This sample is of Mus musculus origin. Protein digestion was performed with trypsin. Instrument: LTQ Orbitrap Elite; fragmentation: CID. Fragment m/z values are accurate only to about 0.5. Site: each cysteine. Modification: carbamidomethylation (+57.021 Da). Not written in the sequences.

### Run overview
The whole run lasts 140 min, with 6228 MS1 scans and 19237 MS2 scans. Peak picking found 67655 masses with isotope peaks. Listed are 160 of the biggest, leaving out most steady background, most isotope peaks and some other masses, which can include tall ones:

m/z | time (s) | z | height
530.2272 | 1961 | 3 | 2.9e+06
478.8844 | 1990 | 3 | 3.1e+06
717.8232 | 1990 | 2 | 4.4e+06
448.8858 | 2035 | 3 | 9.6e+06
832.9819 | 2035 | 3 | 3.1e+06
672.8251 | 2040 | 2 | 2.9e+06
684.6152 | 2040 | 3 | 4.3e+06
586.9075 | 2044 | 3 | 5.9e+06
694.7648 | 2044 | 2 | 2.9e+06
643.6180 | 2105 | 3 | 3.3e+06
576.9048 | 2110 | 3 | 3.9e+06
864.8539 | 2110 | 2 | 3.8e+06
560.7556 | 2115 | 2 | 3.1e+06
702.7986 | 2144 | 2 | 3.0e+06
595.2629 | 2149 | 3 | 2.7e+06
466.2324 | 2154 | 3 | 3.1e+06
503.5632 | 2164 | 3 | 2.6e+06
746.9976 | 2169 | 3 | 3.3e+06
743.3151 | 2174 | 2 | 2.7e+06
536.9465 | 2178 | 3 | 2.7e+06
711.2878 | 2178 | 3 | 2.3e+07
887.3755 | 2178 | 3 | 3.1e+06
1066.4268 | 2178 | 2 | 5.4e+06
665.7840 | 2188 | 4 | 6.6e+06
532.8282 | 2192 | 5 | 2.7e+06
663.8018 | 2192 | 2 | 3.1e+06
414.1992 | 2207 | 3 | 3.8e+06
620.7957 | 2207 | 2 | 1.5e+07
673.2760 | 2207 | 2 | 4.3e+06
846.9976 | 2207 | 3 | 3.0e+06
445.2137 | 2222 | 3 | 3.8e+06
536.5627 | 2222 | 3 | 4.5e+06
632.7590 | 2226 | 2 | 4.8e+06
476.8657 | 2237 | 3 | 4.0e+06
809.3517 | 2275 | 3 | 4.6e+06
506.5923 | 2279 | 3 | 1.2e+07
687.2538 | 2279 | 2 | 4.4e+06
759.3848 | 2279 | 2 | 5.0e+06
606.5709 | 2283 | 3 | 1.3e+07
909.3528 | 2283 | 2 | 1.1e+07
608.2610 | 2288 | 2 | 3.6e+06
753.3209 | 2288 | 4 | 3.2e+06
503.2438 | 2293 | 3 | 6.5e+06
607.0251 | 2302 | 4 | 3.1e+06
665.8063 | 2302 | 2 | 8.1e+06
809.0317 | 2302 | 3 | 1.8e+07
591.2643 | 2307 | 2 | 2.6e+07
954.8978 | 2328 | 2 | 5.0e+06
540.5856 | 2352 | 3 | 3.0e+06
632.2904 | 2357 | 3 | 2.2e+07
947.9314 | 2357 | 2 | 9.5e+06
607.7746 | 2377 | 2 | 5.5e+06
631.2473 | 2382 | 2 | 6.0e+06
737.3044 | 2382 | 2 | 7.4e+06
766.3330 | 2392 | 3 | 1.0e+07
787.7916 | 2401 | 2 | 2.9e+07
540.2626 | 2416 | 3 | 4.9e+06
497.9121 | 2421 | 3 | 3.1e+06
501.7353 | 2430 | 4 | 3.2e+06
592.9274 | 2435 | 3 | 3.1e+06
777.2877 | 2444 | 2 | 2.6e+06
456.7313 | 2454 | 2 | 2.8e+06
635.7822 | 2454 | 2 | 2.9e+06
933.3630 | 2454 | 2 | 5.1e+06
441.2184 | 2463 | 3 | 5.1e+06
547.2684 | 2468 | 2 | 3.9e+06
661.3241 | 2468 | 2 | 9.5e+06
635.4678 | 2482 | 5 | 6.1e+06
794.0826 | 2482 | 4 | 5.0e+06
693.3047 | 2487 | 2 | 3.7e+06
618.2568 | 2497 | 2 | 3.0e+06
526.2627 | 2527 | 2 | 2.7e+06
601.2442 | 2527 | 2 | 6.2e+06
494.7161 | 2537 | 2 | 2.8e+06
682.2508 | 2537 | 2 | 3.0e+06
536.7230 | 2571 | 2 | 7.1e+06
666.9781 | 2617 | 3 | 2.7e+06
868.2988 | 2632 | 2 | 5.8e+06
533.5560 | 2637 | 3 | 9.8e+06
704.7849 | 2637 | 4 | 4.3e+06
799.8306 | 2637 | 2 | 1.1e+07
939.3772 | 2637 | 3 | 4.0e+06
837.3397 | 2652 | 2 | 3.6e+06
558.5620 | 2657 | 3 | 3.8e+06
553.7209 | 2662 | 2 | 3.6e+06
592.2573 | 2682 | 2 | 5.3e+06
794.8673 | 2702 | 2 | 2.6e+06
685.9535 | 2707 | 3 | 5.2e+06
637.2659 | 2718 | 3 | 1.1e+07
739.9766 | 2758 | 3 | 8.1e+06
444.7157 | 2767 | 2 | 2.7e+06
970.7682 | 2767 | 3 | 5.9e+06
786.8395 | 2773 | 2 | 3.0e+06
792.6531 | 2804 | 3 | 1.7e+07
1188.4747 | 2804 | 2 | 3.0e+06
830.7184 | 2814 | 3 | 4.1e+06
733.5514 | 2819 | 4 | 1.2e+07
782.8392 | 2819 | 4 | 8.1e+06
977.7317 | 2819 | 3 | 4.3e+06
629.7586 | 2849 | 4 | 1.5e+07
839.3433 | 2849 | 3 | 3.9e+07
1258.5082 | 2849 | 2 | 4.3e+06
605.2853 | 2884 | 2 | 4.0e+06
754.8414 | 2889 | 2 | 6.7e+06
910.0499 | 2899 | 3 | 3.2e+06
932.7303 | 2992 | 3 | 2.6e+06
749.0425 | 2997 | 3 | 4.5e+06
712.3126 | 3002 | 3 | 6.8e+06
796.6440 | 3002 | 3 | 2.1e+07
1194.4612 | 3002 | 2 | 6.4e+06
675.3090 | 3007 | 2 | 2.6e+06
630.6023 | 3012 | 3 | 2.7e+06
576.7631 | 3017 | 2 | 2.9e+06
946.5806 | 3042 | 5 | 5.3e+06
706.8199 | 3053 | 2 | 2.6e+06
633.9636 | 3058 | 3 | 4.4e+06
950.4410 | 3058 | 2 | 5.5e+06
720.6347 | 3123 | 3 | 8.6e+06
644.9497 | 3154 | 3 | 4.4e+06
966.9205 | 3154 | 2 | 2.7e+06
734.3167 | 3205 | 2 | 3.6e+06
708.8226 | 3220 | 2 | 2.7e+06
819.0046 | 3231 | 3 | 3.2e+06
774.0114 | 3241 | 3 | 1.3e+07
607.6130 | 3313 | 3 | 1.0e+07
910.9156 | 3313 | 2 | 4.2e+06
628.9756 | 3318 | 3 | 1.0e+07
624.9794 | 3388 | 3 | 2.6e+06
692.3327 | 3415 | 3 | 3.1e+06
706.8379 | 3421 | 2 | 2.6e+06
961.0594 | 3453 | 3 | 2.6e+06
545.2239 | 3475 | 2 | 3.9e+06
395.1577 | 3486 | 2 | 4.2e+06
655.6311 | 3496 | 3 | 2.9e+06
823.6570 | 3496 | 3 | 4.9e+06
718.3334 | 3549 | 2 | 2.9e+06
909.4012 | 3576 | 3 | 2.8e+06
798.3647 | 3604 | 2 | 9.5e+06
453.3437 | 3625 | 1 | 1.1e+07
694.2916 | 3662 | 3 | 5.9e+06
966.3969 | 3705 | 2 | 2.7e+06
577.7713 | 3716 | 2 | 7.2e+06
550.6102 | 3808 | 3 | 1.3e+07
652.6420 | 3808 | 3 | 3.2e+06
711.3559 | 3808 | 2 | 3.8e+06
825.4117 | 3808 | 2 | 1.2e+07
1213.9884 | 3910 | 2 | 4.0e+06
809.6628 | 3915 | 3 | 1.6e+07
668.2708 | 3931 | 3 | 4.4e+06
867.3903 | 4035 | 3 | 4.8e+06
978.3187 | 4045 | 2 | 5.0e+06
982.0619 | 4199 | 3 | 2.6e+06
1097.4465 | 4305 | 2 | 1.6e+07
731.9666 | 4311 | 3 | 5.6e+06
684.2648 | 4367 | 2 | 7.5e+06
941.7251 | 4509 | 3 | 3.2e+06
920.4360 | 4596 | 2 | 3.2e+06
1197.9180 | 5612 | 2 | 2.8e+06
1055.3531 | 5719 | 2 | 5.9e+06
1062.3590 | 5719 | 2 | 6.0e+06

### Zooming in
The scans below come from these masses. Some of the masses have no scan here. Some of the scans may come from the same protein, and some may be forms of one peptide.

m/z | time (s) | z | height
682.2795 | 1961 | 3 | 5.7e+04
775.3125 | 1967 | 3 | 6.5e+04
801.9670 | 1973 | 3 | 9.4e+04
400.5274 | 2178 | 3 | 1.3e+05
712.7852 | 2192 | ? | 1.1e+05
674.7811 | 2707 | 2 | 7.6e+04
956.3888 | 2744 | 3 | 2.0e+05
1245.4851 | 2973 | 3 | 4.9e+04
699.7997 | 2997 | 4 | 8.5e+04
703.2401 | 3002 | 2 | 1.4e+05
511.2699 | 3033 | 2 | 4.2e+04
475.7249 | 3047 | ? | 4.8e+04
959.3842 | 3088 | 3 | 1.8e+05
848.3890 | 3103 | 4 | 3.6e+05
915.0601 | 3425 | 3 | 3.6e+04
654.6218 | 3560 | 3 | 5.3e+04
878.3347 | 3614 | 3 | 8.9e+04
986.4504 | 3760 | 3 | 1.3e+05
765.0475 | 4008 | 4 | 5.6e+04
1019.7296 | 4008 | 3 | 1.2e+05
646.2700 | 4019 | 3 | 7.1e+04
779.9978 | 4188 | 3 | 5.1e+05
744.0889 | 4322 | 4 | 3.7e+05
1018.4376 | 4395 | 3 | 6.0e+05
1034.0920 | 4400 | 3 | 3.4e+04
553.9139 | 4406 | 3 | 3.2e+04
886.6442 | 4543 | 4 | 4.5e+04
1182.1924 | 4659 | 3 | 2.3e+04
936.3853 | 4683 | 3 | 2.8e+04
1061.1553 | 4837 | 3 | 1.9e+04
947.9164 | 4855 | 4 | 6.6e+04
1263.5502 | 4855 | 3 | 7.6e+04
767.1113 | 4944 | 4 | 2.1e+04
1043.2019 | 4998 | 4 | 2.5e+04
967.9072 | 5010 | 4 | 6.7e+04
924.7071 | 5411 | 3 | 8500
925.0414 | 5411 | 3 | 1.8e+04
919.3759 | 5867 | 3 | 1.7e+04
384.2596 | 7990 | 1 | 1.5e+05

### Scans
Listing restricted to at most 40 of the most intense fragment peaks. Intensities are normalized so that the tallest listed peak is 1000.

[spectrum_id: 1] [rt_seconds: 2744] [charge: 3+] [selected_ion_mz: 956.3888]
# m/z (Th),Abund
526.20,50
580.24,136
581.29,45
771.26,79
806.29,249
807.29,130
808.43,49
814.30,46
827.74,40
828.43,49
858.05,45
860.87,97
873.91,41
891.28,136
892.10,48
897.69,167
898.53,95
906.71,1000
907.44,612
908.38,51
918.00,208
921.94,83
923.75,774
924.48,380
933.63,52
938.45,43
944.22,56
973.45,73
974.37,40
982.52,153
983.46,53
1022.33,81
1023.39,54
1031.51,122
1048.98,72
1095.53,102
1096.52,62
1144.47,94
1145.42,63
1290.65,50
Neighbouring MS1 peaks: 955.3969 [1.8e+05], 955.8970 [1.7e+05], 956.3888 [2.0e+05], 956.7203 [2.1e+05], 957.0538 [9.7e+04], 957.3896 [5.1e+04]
Top hit: SAEPTREPGAEAES(+79.97)GS(+79.97)ESEPEPGPGPR
Estimated confidence: 0.20
Next best: SAEPTREPGAEAES(+79.97)GSES(+79.97)EPEPGPGPR (confidence 0.10); SAEPTREPGAEAESGS(+79.97)ES(+79.97)EPEPGPGPR (confidence 0.10)
Same sequence; the site is what is uncertain.
Protein: Protein unc-119 homolog A (Unc119, Q9Z2R6), if the peptide is right
Ions assigned for the leading candidate: 580.24 -> y(6), 806.29 -> y(8), 1022.33 -> y(10), 1048.98 -> y(20)^2, 1290.65 -> y(24)^2, 860.87 -> y(24)^3, 771.26 -> b(7), 1031.51 -> b(19)^2, 1144.47 -> b(21)^2, 907.44 -> b(9)-H2O, 918.00 -> b(18)-H3PO4^2, 982.52 -> b(19)-H3PO4^2, 1095.53 -> b(21)-H3PO4^2, 923.75 -> precursor-H3PO4^3, 581.29 -> y(6) 13C, 807.29 -> y(8) 13C, 1023.39 -> y(10) 13C

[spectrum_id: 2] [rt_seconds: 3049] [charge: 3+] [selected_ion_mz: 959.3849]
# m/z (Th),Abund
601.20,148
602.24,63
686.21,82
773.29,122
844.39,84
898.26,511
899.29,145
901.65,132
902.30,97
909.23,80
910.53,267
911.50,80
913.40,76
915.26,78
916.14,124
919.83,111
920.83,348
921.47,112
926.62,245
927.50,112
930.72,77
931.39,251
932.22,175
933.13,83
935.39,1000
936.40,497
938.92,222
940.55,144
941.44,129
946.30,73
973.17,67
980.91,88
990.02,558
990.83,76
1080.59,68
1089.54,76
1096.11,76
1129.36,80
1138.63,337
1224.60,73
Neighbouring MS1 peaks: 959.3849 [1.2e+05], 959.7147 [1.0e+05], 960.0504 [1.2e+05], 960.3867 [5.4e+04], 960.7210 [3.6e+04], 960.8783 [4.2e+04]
Top hit: EAAEAEPAEPSS(+79.97)PAAEAEGASASSTSS(+79.97)PK
Estimated confidence: 0.40
Next best: EAAEAEPAEPS(+79.97)SPAAEAEGASASSTSS(+79.97)PK (confidence 0.10); EAAEAEPAEPSS(+79.97)PAAEAEGASASSTS(+79.97)SPK (confidence 0.10); EAAEAEPAEPSS(+79.97)PAAEAEGASASS(+79.97)TSSPK (confidence 0.10)
Same sequence; the site is what is uncertain.
Protein: Myristoylated alanine-rich C-kinase substrate (Marcks, P26645), if the peptide is right
Ions assigned for the leading candidate: 686.21 -> y(6), 773.29 -> y(7), 844.39 -> y(8), 931.39 -> y(9), 990.02 -> y(20)^2, 1138.63 -> y(23)^2, 601.20 -> b(6), 1096.11 -> b(23)^2, 913.40 -> y(9)-H2O, 980.91 -> y(20)-H2O^2, 1089.54 -> y(23)-H3PO4^2, 1224.60 -> b(26)-H2O^2, 898.26 -> b(9) or y(18)^2, 926.62 -> precursor-H3PO4^3, 602.24 -> b(6) 13C, 932.22 -> y(9) 13C

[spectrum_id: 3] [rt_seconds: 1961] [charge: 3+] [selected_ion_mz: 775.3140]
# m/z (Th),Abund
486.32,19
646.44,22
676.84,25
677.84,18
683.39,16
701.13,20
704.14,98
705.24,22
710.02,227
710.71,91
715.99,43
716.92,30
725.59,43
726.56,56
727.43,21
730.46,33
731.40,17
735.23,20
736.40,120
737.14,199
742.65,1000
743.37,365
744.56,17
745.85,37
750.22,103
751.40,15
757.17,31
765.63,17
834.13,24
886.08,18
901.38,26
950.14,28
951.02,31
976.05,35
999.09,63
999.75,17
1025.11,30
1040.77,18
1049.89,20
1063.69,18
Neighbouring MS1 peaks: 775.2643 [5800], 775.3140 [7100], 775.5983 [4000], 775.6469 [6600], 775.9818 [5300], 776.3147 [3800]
Top hit: AKKPESSKDSS(+79.97)EDES(+79.97)GPEEK
Estimated confidence: 0.25
Next best: AKKPESSKDS(+79.97)SEDES(+79.97)GPEEK (confidence 0.20); AKKPES(+79.97)SKDSSEDES(+79.97)GPEEK (confidence 0.15); AKKPESS(+79.97)KDSSEDES(+79.97)GPEEK (confidence 0.10)
Same sequence; the site is what is uncertain.
Protein: ADP-ribose glycohydrolase MACROD2 (Macrod2, Q3UYG8), if the peptide is right
Ions assigned for the leading candidate: 999.09 -> y(17)^2, 1025.11 -> b(18)^2, 901.38 -> y(16)-H3PO4^2, 976.05 -> b(18)-H3PO4^2, 742.65 -> precursor-H3PO4^3

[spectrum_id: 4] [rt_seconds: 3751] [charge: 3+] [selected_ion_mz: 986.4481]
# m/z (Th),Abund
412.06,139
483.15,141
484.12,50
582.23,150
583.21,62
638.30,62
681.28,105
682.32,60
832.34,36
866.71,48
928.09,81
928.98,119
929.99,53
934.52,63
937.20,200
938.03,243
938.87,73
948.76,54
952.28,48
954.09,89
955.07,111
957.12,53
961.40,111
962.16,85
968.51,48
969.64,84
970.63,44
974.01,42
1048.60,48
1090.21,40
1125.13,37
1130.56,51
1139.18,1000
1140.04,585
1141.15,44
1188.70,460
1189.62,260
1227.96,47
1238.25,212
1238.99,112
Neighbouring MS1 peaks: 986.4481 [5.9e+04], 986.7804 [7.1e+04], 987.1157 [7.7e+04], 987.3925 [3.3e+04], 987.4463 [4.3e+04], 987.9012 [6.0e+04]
Top hit: (-17.03)-QENGAVVPLQAGDGEEGPAPQPHS(+79.97)PPSTK
Estimated confidence: 0.65
Next best: (-17.03)-QENGAVVPLQAGDGEEGPAPQPHSPPS(+79.97)TK (confidence 0.15); (-17.03)-QENGAVVPLQAGDGEEGPAPQPHSPPST(+79.97)K (confidence 0.05)
Same sequence; the site is what is uncertain.
Protein: Proline-rich transmembrane protein 2 (Prrt2, E9PUL5)
Ions assigned for the leading candidate: 934.52 -> y(18)^2, 969.64 -> y(19)^2, 1139.18 -> y(22)^2, 1188.70 -> y(23)^2, 1238.25 -> y(24)^2, 412.06 -> b(4), 483.15 -> b(5), 582.23 -> b(6), 681.28 -> b(7), 866.71 -> b(18)^2, 832.34 -> y(8)-H3PO4, 961.40 -> y(19)-NH3^2 or y(19)-H2O^2, 954.09 -> precursor-H3PO4^3, 484.12 -> b(5) 13C, 583.21 -> b(6) 13C, 682.32 -> b(7) 13C

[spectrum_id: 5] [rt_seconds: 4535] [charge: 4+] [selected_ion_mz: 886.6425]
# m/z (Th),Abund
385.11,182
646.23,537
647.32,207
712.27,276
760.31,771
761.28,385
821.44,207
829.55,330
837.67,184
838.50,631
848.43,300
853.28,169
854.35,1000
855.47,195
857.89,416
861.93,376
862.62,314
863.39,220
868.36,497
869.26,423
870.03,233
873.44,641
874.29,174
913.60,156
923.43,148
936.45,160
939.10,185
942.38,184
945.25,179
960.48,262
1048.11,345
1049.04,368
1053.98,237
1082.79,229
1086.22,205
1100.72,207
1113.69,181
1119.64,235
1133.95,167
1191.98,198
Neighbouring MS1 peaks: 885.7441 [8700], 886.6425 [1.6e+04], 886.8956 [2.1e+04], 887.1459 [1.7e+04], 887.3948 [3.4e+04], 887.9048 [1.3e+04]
Top hit: AELAPETTET(+79.97)PVET(+79.97)PETVQATDLSLNPEEGSK
Estimated confidence: 0.25
Next best: AELAPETTET(+79.97)PVETPETVQAT(+79.97)DLSLNPEEGSK (confidence 0.20); AELAPETTETPVET(+79.97)PETVQAT(+79.97)DLSLNPEEGSK (confidence 0.10); AELAPETTET(+79.97)PVETPET(+79.97)VQATDLSLNPEEGSK (confidence 0.05)
Same sequence; the site is what is uncertain.
Protein: Proline-rich transmembrane protein 2 (Prrt2, E9PUL5), if the peptide is right
Ions assigned for the leading candidate: 646.23 -> y(6), 760.31 -> y(7), 873.44 -> y(8), 960.48 -> y(9), 385.11 -> b(4), 712.27 -> b(7), 942.38 -> b(9), 1113.69 -> y(21)-H3PO4^2, 861.93 -> precursor-H3PO4^4, 647.32 -> y(6) 13C, 761.28 -> y(7) 13C, 874.29 -> y(8) 13C

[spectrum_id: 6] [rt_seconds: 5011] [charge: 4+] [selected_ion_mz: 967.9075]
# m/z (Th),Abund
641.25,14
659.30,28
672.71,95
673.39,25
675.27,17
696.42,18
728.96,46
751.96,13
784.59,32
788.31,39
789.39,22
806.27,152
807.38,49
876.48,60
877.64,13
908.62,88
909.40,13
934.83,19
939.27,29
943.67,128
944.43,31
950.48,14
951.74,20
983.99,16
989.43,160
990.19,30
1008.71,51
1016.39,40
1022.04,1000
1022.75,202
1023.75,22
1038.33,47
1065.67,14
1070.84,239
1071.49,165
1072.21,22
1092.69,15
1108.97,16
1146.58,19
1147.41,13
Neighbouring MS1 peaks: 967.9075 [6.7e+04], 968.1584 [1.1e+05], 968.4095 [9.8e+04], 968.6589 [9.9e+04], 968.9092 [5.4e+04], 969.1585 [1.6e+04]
Top hit: DSLDDLFPNEDEQS(+79.97)PAPS(+79.97)PGGGDVAAQHGGYEIPAR
Estimated confidence: 0.85
Protein: Kinesin light chain (Klc2, Q91YS4)
Ions assigned: 876.48 -> y(18)^2, 1008.71 -> y(20)^2, 672.71 -> y(20)^3, 908.62 -> y(26)^3, 1022.04 -> y(29)^3, 1070.84 -> y(30)^3, 659.30 -> b(6), 806.27 -> b(7), 943.67 -> precursor-H3PO4^4, 807.38 -> b(7) 13C

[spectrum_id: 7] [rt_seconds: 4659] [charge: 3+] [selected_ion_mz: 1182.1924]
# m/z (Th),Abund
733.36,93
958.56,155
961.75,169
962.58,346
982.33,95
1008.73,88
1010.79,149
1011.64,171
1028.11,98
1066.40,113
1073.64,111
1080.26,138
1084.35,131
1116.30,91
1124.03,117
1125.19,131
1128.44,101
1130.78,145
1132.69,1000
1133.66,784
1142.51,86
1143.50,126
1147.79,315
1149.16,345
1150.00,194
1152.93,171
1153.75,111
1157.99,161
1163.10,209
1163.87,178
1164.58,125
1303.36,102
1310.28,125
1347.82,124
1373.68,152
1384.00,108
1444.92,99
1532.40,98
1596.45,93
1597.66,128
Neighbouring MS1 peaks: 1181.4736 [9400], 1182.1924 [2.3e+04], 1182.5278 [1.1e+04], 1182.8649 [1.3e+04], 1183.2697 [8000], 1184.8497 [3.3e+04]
Top hit: AELAPETTETPVET(+79.97)PETVQATDLSLNPEEGS(+79.97)K with an M+1 precursor
Estimated confidence: 0.15
Next best: AELAPETTET(+79.97)PVETPETVQATDLSLNPEEGS(+79.97)K with an M+1 precursor (confidence 0.10); AELAPETTETPVET(+79.97)PETVQATDLS(+79.97)LNPEEGSK with an M+1 precursor (confidence 0.05)
Same sequence; the site is what is uncertain.
Protein: Proline-rich transmembrane protein 2 (Prrt2, E9PUL5), if the peptide is right
Ions assigned for the leading candidate: 1152.93 -> y(20)^2, 1149.16 -> precursor-H3PO4^3

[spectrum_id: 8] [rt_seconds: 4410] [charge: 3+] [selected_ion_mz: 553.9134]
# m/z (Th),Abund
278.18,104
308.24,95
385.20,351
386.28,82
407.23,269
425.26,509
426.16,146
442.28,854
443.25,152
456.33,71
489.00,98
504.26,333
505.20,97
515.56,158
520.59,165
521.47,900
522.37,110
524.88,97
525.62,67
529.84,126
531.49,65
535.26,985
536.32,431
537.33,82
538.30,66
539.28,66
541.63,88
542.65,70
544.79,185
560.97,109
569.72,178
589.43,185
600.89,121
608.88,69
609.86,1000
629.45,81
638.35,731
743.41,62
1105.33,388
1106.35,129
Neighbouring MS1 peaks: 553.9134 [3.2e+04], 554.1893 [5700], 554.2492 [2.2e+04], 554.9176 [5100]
Top hit: TSFSVGS(+79.97)DDELGPIR
Estimated confidence: 0.75
Next best: TS(+79.97)FSVGSDDELGPIR (confidence 0.05); TSFS(+79.97)VGSDDELGPIR (confidence 0.05)
Same sequence; the site is what is uncertain.
Protein: Rho GTPase-activating protein 35 (Arhgap35, Q91YM2)
Ions assigned for the leading candidate: 385.20 -> y(3), 442.28 -> y(4), 278.18 -> y(5)^2, 541.63 -> y(9)^2, 569.72 -> y(10)^2, 489.00 -> b(9)^2, 1105.33 -> b(10), 609.86 -> b(11)^2, 638.35 -> b(12)^2, 743.41 -> b(14)^2, 425.26 -> y(4)-NH3, 600.89 -> b(11)-H2O^2, 589.43 -> b(12)-H3PO4^2, 629.45 -> b(12)-H2O^2, 308.24 -> a(3), 504.26 -> b(10)-H3PO4^2 or b(5)-H2O, 560.97 -> b(11)-H3PO4^2 or y(10)-H2O^2, 521.47 -> precursor-H3PO4^3, 386.28 -> y(3) 13C, 426.16 -> y(4)-NH3 13C, 443.25 -> y(4) 13C, 1106.35 -> b(10) 13C

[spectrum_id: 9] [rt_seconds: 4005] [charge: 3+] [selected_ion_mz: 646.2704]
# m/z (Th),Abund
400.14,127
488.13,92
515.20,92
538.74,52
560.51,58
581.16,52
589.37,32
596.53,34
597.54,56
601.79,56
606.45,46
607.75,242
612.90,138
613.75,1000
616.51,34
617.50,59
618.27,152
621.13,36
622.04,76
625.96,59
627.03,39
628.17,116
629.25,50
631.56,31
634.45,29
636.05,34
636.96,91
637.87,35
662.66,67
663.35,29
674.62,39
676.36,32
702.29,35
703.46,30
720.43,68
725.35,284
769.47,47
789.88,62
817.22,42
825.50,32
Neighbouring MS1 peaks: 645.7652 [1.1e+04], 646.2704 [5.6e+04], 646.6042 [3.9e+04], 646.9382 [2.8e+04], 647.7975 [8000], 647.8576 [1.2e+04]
Top hit: SSLAETLDS(+79.97)TGS(+79.97)LDPQR
Estimated confidence: 0.55
Next best: SSLAETLDS(+79.97)T(+79.97)GSLDPQR (confidence 0.25); SSLAETLDST(+79.97)GS(+79.97)LDPQR (confidence 0.15)
Same sequence; the site is what is uncertain.
Protein: Solute carrier family 23 member 2 (Slc23a2, Q9EPR4)
Ions assigned for the leading candidate: 400.14 -> y(3), 515.20 -> y(4), 628.17 -> y(5), 618.27 -> y(10)^2, 725.35 -> y(12)^2, 488.13 -> b(5), 702.29 -> b(7), 817.22 -> b(8), 662.66 -> b(13)-H3PO4^2, 613.75 -> precursor-H3PO4^3, 629.25 -> y(5) 13C

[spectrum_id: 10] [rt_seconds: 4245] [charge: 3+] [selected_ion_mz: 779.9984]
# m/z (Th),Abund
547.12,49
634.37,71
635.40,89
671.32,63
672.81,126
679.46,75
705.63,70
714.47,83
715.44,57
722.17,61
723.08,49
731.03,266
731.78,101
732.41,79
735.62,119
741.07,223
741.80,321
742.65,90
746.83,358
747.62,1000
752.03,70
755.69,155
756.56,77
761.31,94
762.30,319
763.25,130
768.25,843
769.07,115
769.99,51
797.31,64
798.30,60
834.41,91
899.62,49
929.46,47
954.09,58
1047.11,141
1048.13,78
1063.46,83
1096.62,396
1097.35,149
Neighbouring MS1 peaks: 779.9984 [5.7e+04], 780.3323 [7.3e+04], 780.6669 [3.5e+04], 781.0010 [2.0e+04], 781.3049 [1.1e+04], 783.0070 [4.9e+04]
Top hit: VAELEEEQSQGS(+79.97)SSYSDWVK
Estimated confidence: 0.25
Next best: VAELEEEQSQGSS(+79.97)SYSDWVK (confidence 0.20); VAELEEEQSQGSSS(+79.97)YSDWVK (confidence 0.15); VAELEEEQS(+79.97)QGSSSYSDWVK (confidence 0.15)
Same sequence; the site is what is uncertain.
Protein: Microtubule-associated protein 1A (Map1a, Q9QYR6), if the peptide is right
Ions assigned for the leading candidate: 547.12 -> y(4), 634.37 -> y(5), 797.31 -> y(6), 834.41 -> y(14)^2, 671.32 -> b(6), 954.09 -> b(17)^2, 1047.11 -> b(18)^2, 1096.62 -> b(19)^2, 635.40 -> b(12)-H3PO4^2, 762.30 -> b(14)-H2O^2, 747.62 -> precursor-H3PO4^3

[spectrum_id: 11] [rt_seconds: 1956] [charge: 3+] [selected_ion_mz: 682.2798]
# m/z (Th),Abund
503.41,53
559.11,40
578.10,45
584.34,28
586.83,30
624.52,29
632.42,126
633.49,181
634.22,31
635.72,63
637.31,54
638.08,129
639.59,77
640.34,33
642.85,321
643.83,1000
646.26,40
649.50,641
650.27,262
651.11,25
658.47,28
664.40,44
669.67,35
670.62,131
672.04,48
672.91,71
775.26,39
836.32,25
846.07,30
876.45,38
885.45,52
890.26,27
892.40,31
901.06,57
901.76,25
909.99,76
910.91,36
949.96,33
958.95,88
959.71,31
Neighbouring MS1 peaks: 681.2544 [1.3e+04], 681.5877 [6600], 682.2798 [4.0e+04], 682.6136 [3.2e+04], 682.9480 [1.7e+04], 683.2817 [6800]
Top hit: none found

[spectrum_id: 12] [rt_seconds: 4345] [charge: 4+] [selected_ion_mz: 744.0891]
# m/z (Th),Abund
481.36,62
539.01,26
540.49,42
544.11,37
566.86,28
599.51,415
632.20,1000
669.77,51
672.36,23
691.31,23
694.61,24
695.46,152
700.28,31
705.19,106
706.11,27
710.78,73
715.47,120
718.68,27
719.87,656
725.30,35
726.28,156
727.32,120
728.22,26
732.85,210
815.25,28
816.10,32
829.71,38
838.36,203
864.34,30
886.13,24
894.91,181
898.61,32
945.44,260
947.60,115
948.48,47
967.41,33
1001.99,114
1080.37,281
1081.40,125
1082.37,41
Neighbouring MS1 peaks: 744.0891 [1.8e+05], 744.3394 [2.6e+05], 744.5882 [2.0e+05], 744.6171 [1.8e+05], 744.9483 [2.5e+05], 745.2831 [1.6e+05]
Top hit: EVHDELEDLPS(+79.97)PPPPLS(+79.97)PPPTTSPHK
Estimated confidence: 0.55
Next best: EVHDELEDLPS(+79.97)PPPPLSPPPTTS(+79.97)PHK (confidence 0.30)
Same sequence; the site is what is uncertain.
Protein: Gephyrin (Gphn, Q8BUV3)
Ions assigned for the leading candidate: 947.60 -> y(17)^2, 632.20 -> y(17)^3, 967.41 -> b(8), 1080.37 -> b(9), 898.61 -> y(17)-H3PO4^2, 705.19 -> b(6)-H2O, 672.36 -> b(12)-H3PO4^2, 599.51 -> y(17)-H3PO4^3 or y(16)^3, 719.87 -> precursor-H3PO4^4, 706.11 -> b(6)-H2O 13C, 1081.40 -> b(9) 13C

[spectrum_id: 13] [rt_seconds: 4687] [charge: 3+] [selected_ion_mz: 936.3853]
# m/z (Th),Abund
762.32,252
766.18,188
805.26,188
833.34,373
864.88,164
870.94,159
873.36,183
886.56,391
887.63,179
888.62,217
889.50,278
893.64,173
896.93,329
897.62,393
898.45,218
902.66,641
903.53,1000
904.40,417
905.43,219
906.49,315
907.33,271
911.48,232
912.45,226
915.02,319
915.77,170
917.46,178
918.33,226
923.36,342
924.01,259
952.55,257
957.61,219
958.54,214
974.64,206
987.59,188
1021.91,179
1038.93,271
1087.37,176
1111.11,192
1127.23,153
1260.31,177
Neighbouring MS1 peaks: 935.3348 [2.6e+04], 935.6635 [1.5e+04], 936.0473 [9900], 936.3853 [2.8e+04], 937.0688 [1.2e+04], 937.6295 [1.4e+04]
Top hit: TDRT(+79.97)PAT(+79.97)PDDDLDESLAAEESELR with an M+1 precursor
Estimated confidence: 0.45
Next best: TDRT(+79.97)PATPDDDLDES(+79.97)LAAEESELR with an M+1 precursor (confidence 0.15); TDRTPAT(+79.97)PDDDLDES(+79.97)LAAEESELR with an M+1 precursor (confidence 0.10); T(+79.97)DRTPAT(+79.97)PDDDLDESLAAEESELR with an M+1 precursor (confidence 0.10)
Same sequence; the site is what is uncertain.
Protein: Janus kinase and microtubule interacting protein 2 (Jakmip2, D3YXK0), if the peptide is right
Ions assigned for the leading candidate: 762.32 -> y(6), 833.34 -> y(7), 952.55 -> y(17)^2, 1127.23 -> y(20)^2, 987.59 -> b(17)^2, 1260.31 -> b(22)^2, 805.26 -> b(7)-H3PO4, 903.53 -> precursor-H3PO4^3

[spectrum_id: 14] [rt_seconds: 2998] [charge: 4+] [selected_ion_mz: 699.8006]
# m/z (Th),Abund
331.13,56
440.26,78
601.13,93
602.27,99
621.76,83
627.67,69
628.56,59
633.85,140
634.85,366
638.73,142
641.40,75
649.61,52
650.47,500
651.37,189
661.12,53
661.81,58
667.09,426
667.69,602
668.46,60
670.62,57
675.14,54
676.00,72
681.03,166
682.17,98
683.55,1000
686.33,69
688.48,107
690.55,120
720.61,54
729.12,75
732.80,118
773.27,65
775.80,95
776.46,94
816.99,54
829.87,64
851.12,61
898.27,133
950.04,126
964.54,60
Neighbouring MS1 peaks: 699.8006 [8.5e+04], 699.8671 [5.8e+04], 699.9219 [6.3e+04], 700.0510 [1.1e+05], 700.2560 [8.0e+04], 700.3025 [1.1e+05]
Top hit: EAAEAEPAEPSSPAAEAEGASASSTSS(+79.97)PK
Estimated confidence: 0.20
Next best: EAAEAEPAEPSSPAAEAEGASASSTS(+79.97)SPK (confidence 0.10); EAAEAEPAEPSSPAAEAEGASASS(+79.97)TSSPK (confidence 0.10)
Same sequence; the site is what is uncertain.
Protein: Myristoylated alanine-rich C-kinase substrate (Marcks, P26645), if the peptide is right
Ions assigned for the leading candidate: 773.27 -> y(7), 950.04 -> y(20)^2, 601.13 -> b(6), 898.27 -> b(9), 633.85 -> b(13)^2, 675.14 -> y(7)-H3PO4

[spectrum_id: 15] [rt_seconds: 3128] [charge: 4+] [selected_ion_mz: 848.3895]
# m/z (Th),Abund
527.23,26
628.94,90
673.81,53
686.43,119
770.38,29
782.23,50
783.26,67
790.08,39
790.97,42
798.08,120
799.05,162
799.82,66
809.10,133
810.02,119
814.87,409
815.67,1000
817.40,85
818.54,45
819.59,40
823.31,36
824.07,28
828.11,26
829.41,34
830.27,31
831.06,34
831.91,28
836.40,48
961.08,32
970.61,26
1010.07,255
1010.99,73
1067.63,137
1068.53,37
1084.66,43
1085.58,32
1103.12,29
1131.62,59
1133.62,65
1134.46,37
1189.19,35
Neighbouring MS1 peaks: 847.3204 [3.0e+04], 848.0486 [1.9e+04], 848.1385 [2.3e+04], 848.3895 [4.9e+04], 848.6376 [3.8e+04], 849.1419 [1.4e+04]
Top hit: ASAPRPPPAPADGADPAPVEESEARPDGEGS(+79.97)PSK with an M+1 precursor
Estimated confidence: 0.65
Next best: ASAPRPPPAPADGADPAPVEESEARPDGEGSPS(+79.97)K with an M+1 precursor (confidence 0.15); ASAPRPPPAPADGADPAPVEES(+79.97)EARPDGEGSPSK with an M+1 precursor (confidence 0.10)
Same sequence; the site is what is uncertain.
Protein: Breakpoint cluster region protein (Bcr, Q6PAJ1)
Ions assigned for the leading candidate: 1010.07 -> y(19)^2, 1067.63 -> y(20)^2, 1103.12 -> y(21)^2, 1131.62 -> y(22)^2, 1189.19 -> y(23)^2, 628.94 -> b(14)^2, 686.43 -> b(15)^2, 770.38 -> b(17)^2, 961.08 -> y(19)-H3PO4^2, 817.40 -> a(9)

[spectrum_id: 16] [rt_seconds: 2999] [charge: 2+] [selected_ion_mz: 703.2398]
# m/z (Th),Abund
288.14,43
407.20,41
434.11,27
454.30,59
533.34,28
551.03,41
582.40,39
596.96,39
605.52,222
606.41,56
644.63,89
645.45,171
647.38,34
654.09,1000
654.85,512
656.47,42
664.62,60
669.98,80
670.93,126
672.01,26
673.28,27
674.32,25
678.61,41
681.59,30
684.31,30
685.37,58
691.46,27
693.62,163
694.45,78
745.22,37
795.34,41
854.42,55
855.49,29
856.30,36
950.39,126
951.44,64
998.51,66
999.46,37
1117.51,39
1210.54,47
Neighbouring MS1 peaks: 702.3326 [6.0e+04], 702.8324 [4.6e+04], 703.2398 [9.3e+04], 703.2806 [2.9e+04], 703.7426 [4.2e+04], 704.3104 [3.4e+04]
Top hit: SGS(+79.97)GYEGSTS(+79.97)WK
Estimated confidence: 0.30
Next best: S(+79.97)GSGYEGSTS(+79.97)WK (confidence 0.15); SGS(+79.97)GYEGS(+79.97)TSWK (confidence 0.15); SGS(+79.97)GYEGST(+79.97)SWK (confidence 0.10)
Same sequence; the site is what is uncertain.
Protein: C-type lectin domain family 2 member L (Clec2l, P0C7M9), if the peptide is right
Ions assigned for the leading candidate: 745.22 -> y(6), 647.38 -> y(6)-H3PO4, 856.30 -> y(7)-H2O, 582.40 -> y(10)-H3PO4^2, 434.11 -> b(5)-H3PO4, 654.09 -> precursor-H3PO4^2

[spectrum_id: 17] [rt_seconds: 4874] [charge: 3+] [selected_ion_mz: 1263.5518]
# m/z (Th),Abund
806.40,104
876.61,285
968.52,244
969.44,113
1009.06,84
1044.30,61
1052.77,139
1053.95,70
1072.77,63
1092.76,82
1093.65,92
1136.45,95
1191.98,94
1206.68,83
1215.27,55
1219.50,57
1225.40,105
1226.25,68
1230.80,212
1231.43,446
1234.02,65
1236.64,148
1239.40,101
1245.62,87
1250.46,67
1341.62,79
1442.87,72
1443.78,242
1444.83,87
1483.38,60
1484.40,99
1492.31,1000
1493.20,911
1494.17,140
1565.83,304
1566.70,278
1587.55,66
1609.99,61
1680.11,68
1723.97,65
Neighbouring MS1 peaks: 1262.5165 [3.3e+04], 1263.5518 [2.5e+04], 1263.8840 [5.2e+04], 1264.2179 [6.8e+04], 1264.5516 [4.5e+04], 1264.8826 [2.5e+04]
Relative to scan 6, the neutral mass is about 79.97 Da lighter. The peaks in common include that scan's b(7) and y(18)^2. Shifted by that mass, divided by the ion's charge: scan 6's y(20)^2 to 968.52.
Top hit: DSLDDLFPNEDEQS(+79.97)PAPSPGGGDVAAQHGGYEIPAR
Estimated confidence: 0.90
Protein: Kinesin light chain (Klc2, Q91YS4)
Ions assigned: 876.61 -> y(18)^2, 968.52 -> y(20)^2, 1052.77 -> y(22)^2, 1136.45 -> y(23)^2, 1492.31 -> y(29)^2, 1565.83 -> y(30)^2, 1680.11 -> y(32)^2, 1225.40 -> y(35)^3, 806.40 -> b(7), 1587.55 -> b(14)-H3PO4, 1443.78 -> y(28)^2 or b(29)-H3PO4^2, 1230.80 -> precursor-H3PO4^3

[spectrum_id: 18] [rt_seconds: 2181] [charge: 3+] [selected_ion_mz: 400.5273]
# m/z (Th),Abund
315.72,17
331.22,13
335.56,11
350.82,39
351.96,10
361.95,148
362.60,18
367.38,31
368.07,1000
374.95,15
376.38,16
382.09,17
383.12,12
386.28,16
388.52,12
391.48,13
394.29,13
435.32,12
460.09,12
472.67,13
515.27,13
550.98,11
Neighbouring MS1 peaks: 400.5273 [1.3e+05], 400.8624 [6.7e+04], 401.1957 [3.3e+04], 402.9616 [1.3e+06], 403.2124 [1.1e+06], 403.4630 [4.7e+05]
Top hit: VRTES(+79.97)SEALK
Estimated confidence: 0.40
Next best: VRTESS(+79.97)EALK (confidence 0.25); VRT(+79.97)ESSEALK (confidence 0.25)
Same sequence; the site is what is uncertain.
Protein: Microtubule-associated protein 1A (Map1a, Q9QYR6)
Ions assigned for the leading candidate: 368.07 -> precursor-H3PO4^3

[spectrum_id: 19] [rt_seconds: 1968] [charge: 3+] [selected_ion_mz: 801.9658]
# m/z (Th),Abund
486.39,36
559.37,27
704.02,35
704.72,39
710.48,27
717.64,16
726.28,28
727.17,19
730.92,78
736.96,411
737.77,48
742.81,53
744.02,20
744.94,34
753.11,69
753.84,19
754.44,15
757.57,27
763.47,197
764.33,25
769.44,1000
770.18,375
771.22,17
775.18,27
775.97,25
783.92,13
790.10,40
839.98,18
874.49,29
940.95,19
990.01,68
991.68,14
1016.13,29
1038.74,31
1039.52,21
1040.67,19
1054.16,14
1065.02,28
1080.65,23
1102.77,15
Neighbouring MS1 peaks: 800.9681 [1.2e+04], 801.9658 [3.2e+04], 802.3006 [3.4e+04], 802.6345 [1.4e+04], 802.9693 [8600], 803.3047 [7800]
Top hit: AKKPES(+79.97)SKDSS(+79.97)EDES(+79.97)GPEEK
Estimated confidence: 0.20
Next best: AKKPESS(+79.97)KDSS(+79.97)EDES(+79.97)GPEEK (confidence 0.20); AKKPES(+79.97)SKDS(+79.97)SEDES(+79.97)GPEEK (confidence 0.15); AKKPESS(+79.97)KDS(+79.97)SEDES(+79.97)GPEEK (confidence 0.15)
Same sequence; the site is what is uncertain.
Protein: ADP-ribose glycohydrolase MACROD2 (Macrod2, Q3UYG8), if the peptide is right
Ions assigned for the leading candidate: 559.37 -> y(5), 1038.74 -> y(17)^2, 1065.02 -> b(18)^2, 990.01 -> y(17)-H3PO4^2, 874.49 -> b(15)-H3PO4^2, 1016.13 -> b(18)-H3PO4^2, 1080.65 -> b(19)-H3PO4^2, 769.44 -> precursor-H3PO4^3

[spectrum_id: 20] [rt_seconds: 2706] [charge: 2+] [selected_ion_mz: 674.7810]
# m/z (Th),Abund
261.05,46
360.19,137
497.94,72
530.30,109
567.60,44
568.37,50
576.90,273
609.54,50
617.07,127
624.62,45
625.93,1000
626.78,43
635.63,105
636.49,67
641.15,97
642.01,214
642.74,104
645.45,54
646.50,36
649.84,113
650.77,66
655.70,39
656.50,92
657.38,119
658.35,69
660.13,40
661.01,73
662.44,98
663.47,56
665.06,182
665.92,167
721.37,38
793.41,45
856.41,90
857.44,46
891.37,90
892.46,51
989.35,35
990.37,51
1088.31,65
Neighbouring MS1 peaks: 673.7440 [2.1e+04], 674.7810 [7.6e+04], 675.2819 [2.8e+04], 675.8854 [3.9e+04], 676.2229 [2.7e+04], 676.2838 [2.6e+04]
Top hit: TGS(+79.97)S(+79.97)PTQGIVNK
Estimated confidence: 0.65
Next best: T(+79.97)GSS(+79.97)PTQGIVNK (confidence 0.25); T(+79.97)GS(+79.97)SPTQGIVNK (confidence 0.10)
Same sequence; the site is what is uncertain.
Protein: C-Jun-amino-terminal kinase-interacting protein 3 (Mapk8ip3, Q9ESN9)
Ions assigned for the leading candidate: 261.05 -> y(2), 360.19 -> y(3), 530.30 -> y(5), 856.41 -> y(8), 989.35 -> b(9), 1088.31 -> b(10), 721.37 -> b(7)-H3PO4, 891.37 -> b(9)-H3PO4, 990.37 -> b(10)-H3PO4, 625.93 -> precursor-H3PO4^2, 857.44 -> y(8) 13C, 892.46 -> b(9)-H3PO4 13C

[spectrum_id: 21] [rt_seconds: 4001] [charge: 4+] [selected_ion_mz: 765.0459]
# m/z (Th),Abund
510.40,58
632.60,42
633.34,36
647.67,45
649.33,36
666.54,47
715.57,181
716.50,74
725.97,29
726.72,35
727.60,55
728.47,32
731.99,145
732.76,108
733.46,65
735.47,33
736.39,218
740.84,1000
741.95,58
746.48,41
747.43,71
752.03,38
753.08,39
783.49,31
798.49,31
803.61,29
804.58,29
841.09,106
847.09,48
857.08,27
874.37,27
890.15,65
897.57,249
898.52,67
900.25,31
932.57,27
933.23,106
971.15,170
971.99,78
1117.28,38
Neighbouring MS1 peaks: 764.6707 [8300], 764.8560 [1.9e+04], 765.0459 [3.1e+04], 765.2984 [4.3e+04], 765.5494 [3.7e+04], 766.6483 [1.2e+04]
Top hit: KGAT(+79.97)PAEDDEDKDIDLFGS(+79.97)DEEEEDK
Estimated confidence: 0.99
Protein: Elongation factor 1-delta (Eef1d, P57776)
Ions assigned: 649.33 -> y(5), 1117.28 -> y(9), 735.47 -> b(7), 783.49 -> b(14)^2, 841.09 -> b(15)^2, 897.57 -> b(16)^2, 510.40 -> y(9)-H3PO4^2, 971.15 -> b(17)^2 or b(25)^3, 740.84 -> precursor-H3PO4^4

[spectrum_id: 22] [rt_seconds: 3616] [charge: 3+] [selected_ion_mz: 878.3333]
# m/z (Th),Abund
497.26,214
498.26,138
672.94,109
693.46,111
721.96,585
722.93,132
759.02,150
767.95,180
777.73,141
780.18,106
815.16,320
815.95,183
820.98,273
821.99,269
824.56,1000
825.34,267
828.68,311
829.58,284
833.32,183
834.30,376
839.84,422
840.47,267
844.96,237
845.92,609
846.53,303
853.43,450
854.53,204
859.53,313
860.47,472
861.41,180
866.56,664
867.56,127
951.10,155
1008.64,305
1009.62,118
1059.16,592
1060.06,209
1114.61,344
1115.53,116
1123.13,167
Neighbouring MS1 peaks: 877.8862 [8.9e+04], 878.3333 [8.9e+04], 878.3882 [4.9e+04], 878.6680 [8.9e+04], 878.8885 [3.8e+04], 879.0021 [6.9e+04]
Top hit: DGSEQTDEEAEGPFS(+79.97)DDEMVTHK
Estimated confidence: 0.65
Next best: DGSEQTDEEAEGPFSDDEMVT(+79.97)HK (confidence 0.25)
Same sequence; the site is what is uncertain.
Protein: Receptor expression-enhancing protein 3 (Reep3, Q99KK1)
Ions assigned for the leading candidate: 859.53 -> y(7), 693.46 -> y(11)^2, 721.96 -> y(12)^2, 951.10 -> y(16)^2, 1008.64 -> y(17)^2, 1059.16 -> y(18)^2, 1123.13 -> y(19)^2, 845.92 -> precursor-H3PO4^3

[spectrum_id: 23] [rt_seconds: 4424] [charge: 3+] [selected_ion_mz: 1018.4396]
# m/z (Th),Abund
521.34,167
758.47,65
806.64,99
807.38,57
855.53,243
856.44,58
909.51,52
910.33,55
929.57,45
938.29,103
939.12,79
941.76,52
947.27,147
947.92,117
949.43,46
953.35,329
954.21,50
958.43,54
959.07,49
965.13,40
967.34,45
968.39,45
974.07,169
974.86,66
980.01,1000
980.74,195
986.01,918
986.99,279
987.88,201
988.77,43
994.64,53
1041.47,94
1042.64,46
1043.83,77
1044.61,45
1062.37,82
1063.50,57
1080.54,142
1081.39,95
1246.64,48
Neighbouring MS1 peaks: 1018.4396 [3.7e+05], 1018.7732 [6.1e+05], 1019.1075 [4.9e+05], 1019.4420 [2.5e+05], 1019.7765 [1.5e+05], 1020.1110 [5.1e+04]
Top hit: EVHDELEDLPS(+79.97)PPPPLS(+79.97)PPPTTS(+79.97)PHK
Estimated confidence: 0.70
Next best: EVHDELEDLPS(+79.97)PPPPLS(+79.97)PPPTT(+79.97)SPHK (confidence 0.10); EVHDELEDLPS(+79.97)PPPPLS(+79.97)PPPT(+79.97)TSPHK (confidence 0.10)
Same sequence; the site is what is uncertain.
Protein: Gephyrin (Gphn, Q8BUV3)
Ions assigned for the leading candidate: 1041.47 -> y(9), 521.34 -> y(9)^2, 855.53 -> y(15)^2, 967.34 -> b(8), 1080.54 -> b(9), 949.43 -> b(8)-H2O, 1062.37 -> b(9)-H2O, 1246.64 -> b(11)-H3PO4, 806.64 -> y(15)-H3PO4^2 or y(14)^2, 986.01 -> precursor-H3PO4^3, 1042.64 -> y(9) 13C, 1063.50 -> b(9)-H2O 13C, 1081.39 -> b(9) 13C

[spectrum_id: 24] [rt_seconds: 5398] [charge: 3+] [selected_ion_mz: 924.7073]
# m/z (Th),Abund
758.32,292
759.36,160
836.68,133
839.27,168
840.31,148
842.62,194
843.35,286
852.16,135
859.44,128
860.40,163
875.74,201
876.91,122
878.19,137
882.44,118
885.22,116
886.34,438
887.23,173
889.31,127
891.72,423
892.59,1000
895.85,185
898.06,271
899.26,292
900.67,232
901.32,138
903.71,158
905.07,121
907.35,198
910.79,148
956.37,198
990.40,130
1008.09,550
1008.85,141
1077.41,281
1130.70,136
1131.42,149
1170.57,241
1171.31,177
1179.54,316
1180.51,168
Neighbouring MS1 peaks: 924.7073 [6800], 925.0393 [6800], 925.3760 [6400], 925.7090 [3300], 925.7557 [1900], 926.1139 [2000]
Top hit: DLWPM(+15.99)VS(+79.97)PEDTQSLSFSEES(+79.97)PSK
Estimated confidence: 0.60
Next best: DLWPM(+15.99)VS(+79.97)PEDTQSLSFSEESPS(+79.97)K (confidence 0.15)
Same sequence; the site is what is uncertain.
Protein: Microtubule-associated protein 1A (Map1a, Q9QYR6), if the peptide is right
Ions assigned for the leading candidate: 843.35 -> y(7), 990.40 -> y(8), 1077.41 -> y(9), 1008.09 -> y(17)^2, 1179.54 -> y(20)^2, 758.32 -> b(6), 907.35 -> b(7)-H2O, 759.36 -> b(6) 13C

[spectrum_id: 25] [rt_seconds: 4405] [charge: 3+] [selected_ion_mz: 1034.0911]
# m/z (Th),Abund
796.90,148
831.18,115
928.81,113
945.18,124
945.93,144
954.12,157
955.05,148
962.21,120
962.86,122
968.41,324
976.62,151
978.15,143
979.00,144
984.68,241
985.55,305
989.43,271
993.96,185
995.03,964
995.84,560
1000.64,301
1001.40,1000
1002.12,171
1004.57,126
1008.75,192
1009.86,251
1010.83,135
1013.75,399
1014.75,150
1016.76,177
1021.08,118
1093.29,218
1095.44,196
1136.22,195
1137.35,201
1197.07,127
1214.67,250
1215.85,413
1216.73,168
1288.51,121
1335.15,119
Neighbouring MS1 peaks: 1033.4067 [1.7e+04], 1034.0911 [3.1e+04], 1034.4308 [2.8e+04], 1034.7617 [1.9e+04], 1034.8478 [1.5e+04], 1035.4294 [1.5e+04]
Top hit: DMPHPLAGSSSEEAVGGDST(+79.97)PS(+79.97)PDLLM(+15.99)AR
Estimated confidence: 0.20
Next best: DMPHPLAGSSSEEAVGGDS(+79.97)TPS(+79.97)PDLLM(+15.99)AR (confidence 0.15); DMPHPLAGS(+79.97)SSEEAVGGDSTPS(+79.97)PDLLM(+15.99)AR (confidence 0.05); DMPHPLAGSS(+79.97)SEEAVGGDSTPS(+79.97)PDLLM(+15.99)AR (confidence 0.05)
Same sequence; the site is what is uncertain.
Protein: Sorting nexin-30 (Snx30, Q8CE50), if the peptide is right
Ions assigned for the leading candidate: 1095.44 -> y(9), 796.90 -> y(14)^2, 1001.40 -> precursor-H3PO4^3

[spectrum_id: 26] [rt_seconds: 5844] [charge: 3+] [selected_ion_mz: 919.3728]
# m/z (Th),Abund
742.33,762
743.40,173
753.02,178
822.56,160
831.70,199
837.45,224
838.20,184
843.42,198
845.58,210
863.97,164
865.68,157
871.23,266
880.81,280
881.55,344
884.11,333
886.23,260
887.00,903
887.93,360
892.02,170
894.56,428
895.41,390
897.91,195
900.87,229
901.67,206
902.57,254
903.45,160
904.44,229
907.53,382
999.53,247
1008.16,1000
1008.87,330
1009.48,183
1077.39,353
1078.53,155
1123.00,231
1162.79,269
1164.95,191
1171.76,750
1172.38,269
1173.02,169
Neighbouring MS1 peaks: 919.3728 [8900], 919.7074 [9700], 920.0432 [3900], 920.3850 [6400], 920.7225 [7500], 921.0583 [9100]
Top hit: DLWPMVS(+79.97)PEDTQSLSFSEES(+79.97)PSK
Estimated confidence: 0.50
Next best: DLWPMVS(+79.97)PEDTQSLSFSEESPS(+79.97)K (confidence 0.15); DLWPMVS(+79.97)PEDTQSLSFS(+79.97)EESPSK (confidence 0.10)
Same sequence; the site is what is uncertain.
Protein: Microtubule-associated protein 1A (Map1a, Q9QYR6), if the peptide is right
Ions assigned for the leading candidate: 843.42 -> y(7), 1077.39 -> y(9), 1008.16 -> y(17)^2, 1123.00 -> y(19)^2, 1171.76 -> y(20)^2, 742.33 -> b(6), 884.11 -> b(15)^2, 887.00 -> precursor-H3PO4^3, 743.40 -> b(6) 13C, 1078.53 -> y(9) 13C

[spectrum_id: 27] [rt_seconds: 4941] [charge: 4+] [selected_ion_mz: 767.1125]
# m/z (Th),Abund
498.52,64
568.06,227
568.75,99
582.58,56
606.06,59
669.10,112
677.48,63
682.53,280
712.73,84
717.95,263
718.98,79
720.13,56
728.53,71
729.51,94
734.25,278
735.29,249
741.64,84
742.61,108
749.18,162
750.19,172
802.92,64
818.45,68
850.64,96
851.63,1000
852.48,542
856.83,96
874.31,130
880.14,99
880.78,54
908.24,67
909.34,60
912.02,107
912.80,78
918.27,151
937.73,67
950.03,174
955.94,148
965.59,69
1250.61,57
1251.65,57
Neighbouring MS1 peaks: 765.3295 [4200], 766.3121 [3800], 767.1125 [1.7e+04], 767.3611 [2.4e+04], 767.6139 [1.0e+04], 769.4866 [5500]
Top hit: no reliable match

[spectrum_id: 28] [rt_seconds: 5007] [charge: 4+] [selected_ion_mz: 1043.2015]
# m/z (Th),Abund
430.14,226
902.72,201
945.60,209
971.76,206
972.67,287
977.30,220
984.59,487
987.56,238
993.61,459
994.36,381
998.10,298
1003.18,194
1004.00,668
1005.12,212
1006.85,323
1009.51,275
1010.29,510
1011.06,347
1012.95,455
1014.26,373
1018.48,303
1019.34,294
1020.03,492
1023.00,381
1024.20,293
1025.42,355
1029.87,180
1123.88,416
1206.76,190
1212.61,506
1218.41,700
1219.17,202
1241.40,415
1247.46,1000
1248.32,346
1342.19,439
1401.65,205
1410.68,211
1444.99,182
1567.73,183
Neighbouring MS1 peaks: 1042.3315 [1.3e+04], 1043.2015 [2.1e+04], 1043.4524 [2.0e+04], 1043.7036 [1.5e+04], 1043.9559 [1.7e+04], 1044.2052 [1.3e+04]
Top hit: not identified

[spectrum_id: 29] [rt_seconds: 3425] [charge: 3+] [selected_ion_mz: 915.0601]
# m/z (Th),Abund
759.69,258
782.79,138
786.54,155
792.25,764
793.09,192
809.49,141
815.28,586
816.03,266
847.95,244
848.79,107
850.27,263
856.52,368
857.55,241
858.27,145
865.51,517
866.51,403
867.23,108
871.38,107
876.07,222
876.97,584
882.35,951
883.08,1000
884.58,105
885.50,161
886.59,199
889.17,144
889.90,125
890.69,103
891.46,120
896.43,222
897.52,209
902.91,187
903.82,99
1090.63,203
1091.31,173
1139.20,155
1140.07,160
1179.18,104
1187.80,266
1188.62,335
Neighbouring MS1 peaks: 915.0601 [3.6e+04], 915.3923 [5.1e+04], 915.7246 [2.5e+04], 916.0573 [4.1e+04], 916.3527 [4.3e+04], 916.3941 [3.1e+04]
Top hit: MAS(+79.97)PPPSGPPSAAHTPFHQS(+79.97)PVEEK
Estimated confidence: 0.65
Next best: MAS(+79.97)PPPSGPPSAAHT(+79.97)PFHQSPVEEK (confidence 0.10); MAS(+79.97)PPPS(+79.97)GPPSAAHTPFHQSPVEEK (confidence 0.05)
Same sequence; the site is what is uncertain.
Protein: Microtubule-associated protein 1A (Map1a, Q9QYR6)
Ions assigned for the leading candidate: 896.43 -> y(7), 1090.63 -> y(20)^2, 1139.20 -> y(21)^2, 1187.80 -> y(22)^2, 792.25 -> y(22)^3, 882.35 -> precursor-H3PO4^3

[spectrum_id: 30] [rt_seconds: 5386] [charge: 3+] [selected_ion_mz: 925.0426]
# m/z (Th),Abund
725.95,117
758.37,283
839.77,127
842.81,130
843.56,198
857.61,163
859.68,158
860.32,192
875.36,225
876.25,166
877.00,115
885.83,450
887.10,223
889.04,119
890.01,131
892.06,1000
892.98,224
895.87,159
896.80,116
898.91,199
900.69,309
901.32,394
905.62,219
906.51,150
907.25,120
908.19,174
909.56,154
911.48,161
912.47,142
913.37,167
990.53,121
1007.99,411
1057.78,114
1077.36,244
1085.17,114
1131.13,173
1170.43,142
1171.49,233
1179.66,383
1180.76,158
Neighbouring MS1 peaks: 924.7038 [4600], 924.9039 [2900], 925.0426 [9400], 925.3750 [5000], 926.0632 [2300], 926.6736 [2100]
Top hit: DLWPM(+15.99)VS(+79.97)PEDTQSLSFSEES(+79.97)PSK with an M+1 precursor
Estimated confidence: 0.60
Next best: DLWPM(+15.99)VS(+79.97)PEDTQSLSFSEESPS(+79.97)K with an M+1 precursor (confidence 0.15); DLWPM(+15.99)VS(+79.97)PEDTQSLSFS(+79.97)EESPSK with an M+1 precursor (confidence 0.05)
Same sequence; the site is what is uncertain.
Protein: Microtubule-associated protein 1A (Map1a, Q9QYR6)
Ions assigned for the leading candidate: 990.53 -> y(8), 1077.36 -> y(9), 1007.99 -> y(17)^2, 1131.13 -> y(19)^2, 1179.66 -> y(20)^2, 758.37 -> b(6)

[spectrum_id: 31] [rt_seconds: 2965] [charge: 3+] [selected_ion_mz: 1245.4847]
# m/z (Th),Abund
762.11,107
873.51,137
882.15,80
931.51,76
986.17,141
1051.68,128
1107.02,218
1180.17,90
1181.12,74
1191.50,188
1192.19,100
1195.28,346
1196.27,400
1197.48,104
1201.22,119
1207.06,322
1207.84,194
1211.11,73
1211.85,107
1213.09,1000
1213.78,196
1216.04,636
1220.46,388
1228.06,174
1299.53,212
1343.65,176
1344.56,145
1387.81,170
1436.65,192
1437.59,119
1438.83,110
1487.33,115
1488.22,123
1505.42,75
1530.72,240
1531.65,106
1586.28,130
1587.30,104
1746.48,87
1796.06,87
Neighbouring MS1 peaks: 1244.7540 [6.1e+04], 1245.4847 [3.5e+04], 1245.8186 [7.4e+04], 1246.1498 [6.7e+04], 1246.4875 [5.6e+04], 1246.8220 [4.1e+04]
Top hit: CEQEQSTGEAQGAEQLQDAEEEKDDS(+79.97)NEEENK
Estimated confidence: 0.90
Protein: Thioredoxin-related transmembrane protein 4 (Tmx4, Q8C0L0)
Ions assigned: 873.51 -> y(14)^2, 1051.68 -> y(17)^2, 1180.17 -> y(19)^2, 1343.65 -> y(23)^2, 1436.65 -> y(25)^2, 1530.72 -> y(27)^2, 1192.19 -> y(31)^3, 1505.42 -> b(14), 882.15 -> y(15)-H3PO4^2, 1195.28 -> y(21)-H3PO4^2, 1387.81 -> y(25)-H3PO4^2, 1220.46 -> a(11), 762.11 -> b(6) or y(6), 1487.33 -> y(26)^2 or b(26)^2, 1213.09 -> precursor-H3PO4^3

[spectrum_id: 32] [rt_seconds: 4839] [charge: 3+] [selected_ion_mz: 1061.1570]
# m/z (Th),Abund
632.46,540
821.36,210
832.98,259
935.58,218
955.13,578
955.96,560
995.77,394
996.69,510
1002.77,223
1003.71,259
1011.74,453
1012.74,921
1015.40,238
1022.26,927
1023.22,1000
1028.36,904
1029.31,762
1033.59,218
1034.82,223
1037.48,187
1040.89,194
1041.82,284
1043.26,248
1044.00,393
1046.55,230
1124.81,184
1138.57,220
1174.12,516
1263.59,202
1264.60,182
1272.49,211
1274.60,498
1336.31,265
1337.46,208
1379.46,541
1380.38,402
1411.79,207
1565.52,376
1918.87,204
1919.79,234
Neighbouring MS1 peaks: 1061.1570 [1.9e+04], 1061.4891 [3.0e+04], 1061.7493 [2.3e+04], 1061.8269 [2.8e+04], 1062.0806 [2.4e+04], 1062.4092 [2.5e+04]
Top hit: YIFSPGGLSESPGQLEQQPES(+79.97)PLNENQR
Estimated confidence: 0.60
Protein: Tyrosine-protein kinase receptor TYRO3 (Tyro3, P55144), if the peptide is right
Ions assigned: 1037.48 -> y(8), 1263.59 -> y(10), 632.46 -> y(10)^2, 1022.26 -> y(17)^2, 1174.12 -> y(20)^2, 1336.31 -> y(24)^2, 1379.46 -> y(25)^2, 1138.57 -> b(11), 1918.87 -> b(18), 1033.59 -> b(10)-H2O, 1274.60 -> b(13)-H2O, 1028.36 -> precursor-H3PO4^3, 1264.60 -> y(10) 13C, 1919.79 -> b(18) 13C

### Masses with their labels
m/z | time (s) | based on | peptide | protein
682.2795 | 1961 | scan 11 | unassigned | -
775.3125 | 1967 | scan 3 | AKKPESSKDSS(+79.97)EDES(+79.97)GPEEK (only a guess) | Macrod2, if the peptide is right
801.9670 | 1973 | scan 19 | AKKPES(+79.97)SKDSS(+79.97)EDES(+79.97)GPEEK (only a guess) | Macrod2, if the peptide is right
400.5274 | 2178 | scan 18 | VRTES(+79.97)SEALK (site uncertain) | Map1a
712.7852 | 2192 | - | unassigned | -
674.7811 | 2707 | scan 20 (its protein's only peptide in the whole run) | TGS(+79.97)S(+79.97)PTQGIVNK (site uncertain) | Mapk8ip3 (rests on one peptide)
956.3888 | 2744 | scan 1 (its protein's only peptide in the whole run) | SAEPTREPGAEAES(+79.97)GS(+79.97)ESEPEPGPGPR (only a guess) | Unc119, if the peptide is right (rests on one peptide)
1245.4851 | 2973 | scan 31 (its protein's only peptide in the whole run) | CEQEQSTGEAQGAEQLQDAEEEKDDS(+79.97)NEEENK | Tmx4 (rests on one peptide)
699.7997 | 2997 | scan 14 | EAAEAEPAEPSSPAAEAEGASASSTSS(+79.97)PK (only a guess) | Marcks, if the peptide is right
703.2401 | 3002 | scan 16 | SGS(+79.97)GYEGSTS(+79.97)WK (only a guess) | Clec2l, if the peptide is right
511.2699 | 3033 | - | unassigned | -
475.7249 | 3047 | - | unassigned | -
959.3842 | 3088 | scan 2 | EAAEAEPAEPSS(+79.97)PAAEAEGASASSTSS(+79.97)PK (only a guess) | Marcks, if the peptide is right
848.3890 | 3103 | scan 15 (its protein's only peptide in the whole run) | ASAPRPPPAPADGADPAPVEESEARPDGEGS(+79.97)PSK with an M+1 precursor (site uncertain) | Bcr (rests on one peptide)
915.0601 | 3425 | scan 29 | MAS(+79.97)PPPSGPPSAAHTPFHQS(+79.97)PVEEK (site uncertain) | Map1a
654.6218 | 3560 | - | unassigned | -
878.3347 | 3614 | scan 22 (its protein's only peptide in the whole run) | DGSEQTDEEAEGPFS(+79.97)DDEMVTHK (site uncertain) | Reep3 (rests on one peptide)
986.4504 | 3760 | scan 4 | (-17.03)-QENGAVVPLQAGDGEEGPAPQPHS(+79.97)PPSTK (site uncertain) | Prrt2
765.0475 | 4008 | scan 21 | KGAT(+79.97)PAEDDEDKDIDLFGS(+79.97)DEEEEDK | Eef1d
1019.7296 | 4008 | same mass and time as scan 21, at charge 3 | KGAT(+79.97)PAEDDEDKDIDLFGS(+79.97)DEEEEDK | Eef1d
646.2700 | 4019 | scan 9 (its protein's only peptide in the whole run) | SSLAETLDS(+79.97)TGS(+79.97)LDPQR (site uncertain) | Slc23a2 (rests on one peptide)
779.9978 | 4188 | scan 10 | VAELEEEQSQGS(+79.97)SSYSDWVK (only a guess) | Map1a, if the peptide is right
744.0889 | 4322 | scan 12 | EVHDELEDLPS(+79.97)PPPPLS(+79.97)PPPTTSPHK (site uncertain) | Gphn
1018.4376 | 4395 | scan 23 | EVHDELEDLPS(+79.97)PPPPLS(+79.97)PPPTTS(+79.97)PHK (site uncertain) | Gphn
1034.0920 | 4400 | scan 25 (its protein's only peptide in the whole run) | DMPHPLAGSSSEEAVGGDST(+79.97)PS(+79.97)PDLLM(+15.99)AR (only a guess) | Snx30, if the peptide is right (rests on one peptide)
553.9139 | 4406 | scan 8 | TSFSVGS(+79.97)DDELGPIR (site uncertain) | Arhgap35
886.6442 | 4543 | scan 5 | AELAPETTET(+79.97)PVET(+79.97)PETVQATDLSLNPEEGSK (only a guess) | Prrt2, if the peptide is right
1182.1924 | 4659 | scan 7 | AELAPETTETPVET(+79.97)PETVQATDLSLNPEEGS(+79.97)K with an M+1 precursor (only a guess) | Prrt2, if the peptide is right
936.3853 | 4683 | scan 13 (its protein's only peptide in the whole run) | TDRT(+79.97)PAT(+79.97)PDDDLDESLAAEESELR with an M+1 precursor (only a guess) | Jakmip2, if the peptide is right (rests on one peptide)
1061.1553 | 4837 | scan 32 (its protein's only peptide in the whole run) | YIFSPGGLSESPGQLEQQPES(+79.97)PLNENQR (uncertain) | Tyro3, if the peptide is right (rests on one peptide)
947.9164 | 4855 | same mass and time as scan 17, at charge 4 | DSLDDLFPNEDEQS(+79.97)PAPSPGGGDVAAQHGGYEIPAR | Klc2
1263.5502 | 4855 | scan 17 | DSLDDLFPNEDEQS(+79.97)PAPSPGGGDVAAQHGGYEIPAR | Klc2
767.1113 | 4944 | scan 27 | unassigned | -
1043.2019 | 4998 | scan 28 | unassigned | -
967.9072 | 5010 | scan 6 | DSLDDLFPNEDEQS(+79.97)PAPS(+79.97)PGGGDVAAQHGGYEIPAR | Klc2
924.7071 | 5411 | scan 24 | DLWPM(+15.99)VS(+79.97)PEDTQSLSFSEES(+79.97)PSK (uncertain) | Map1a, if the peptide is right
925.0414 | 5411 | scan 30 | DLWPM(+15.99)VS(+79.97)PEDTQSLSFSEES(+79.97)PSK with an M+1 precursor (site uncertain) | Map1a
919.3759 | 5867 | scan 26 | DLWPMVS(+79.97)PEDTQSLSFSEES(+79.97)PSK (uncertain) | Map1a, if the peptide is right
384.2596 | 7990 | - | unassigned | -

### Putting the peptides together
- Scans 18, 29 and 30: 3 peptides of Microtubule-associated protein 1A (Map1a, Q9QYR6). These scans cover residues 380-389, 989-1013 and 1171-1193 of its 2776 residues. Scans 10, 24 and 26 may belong here too.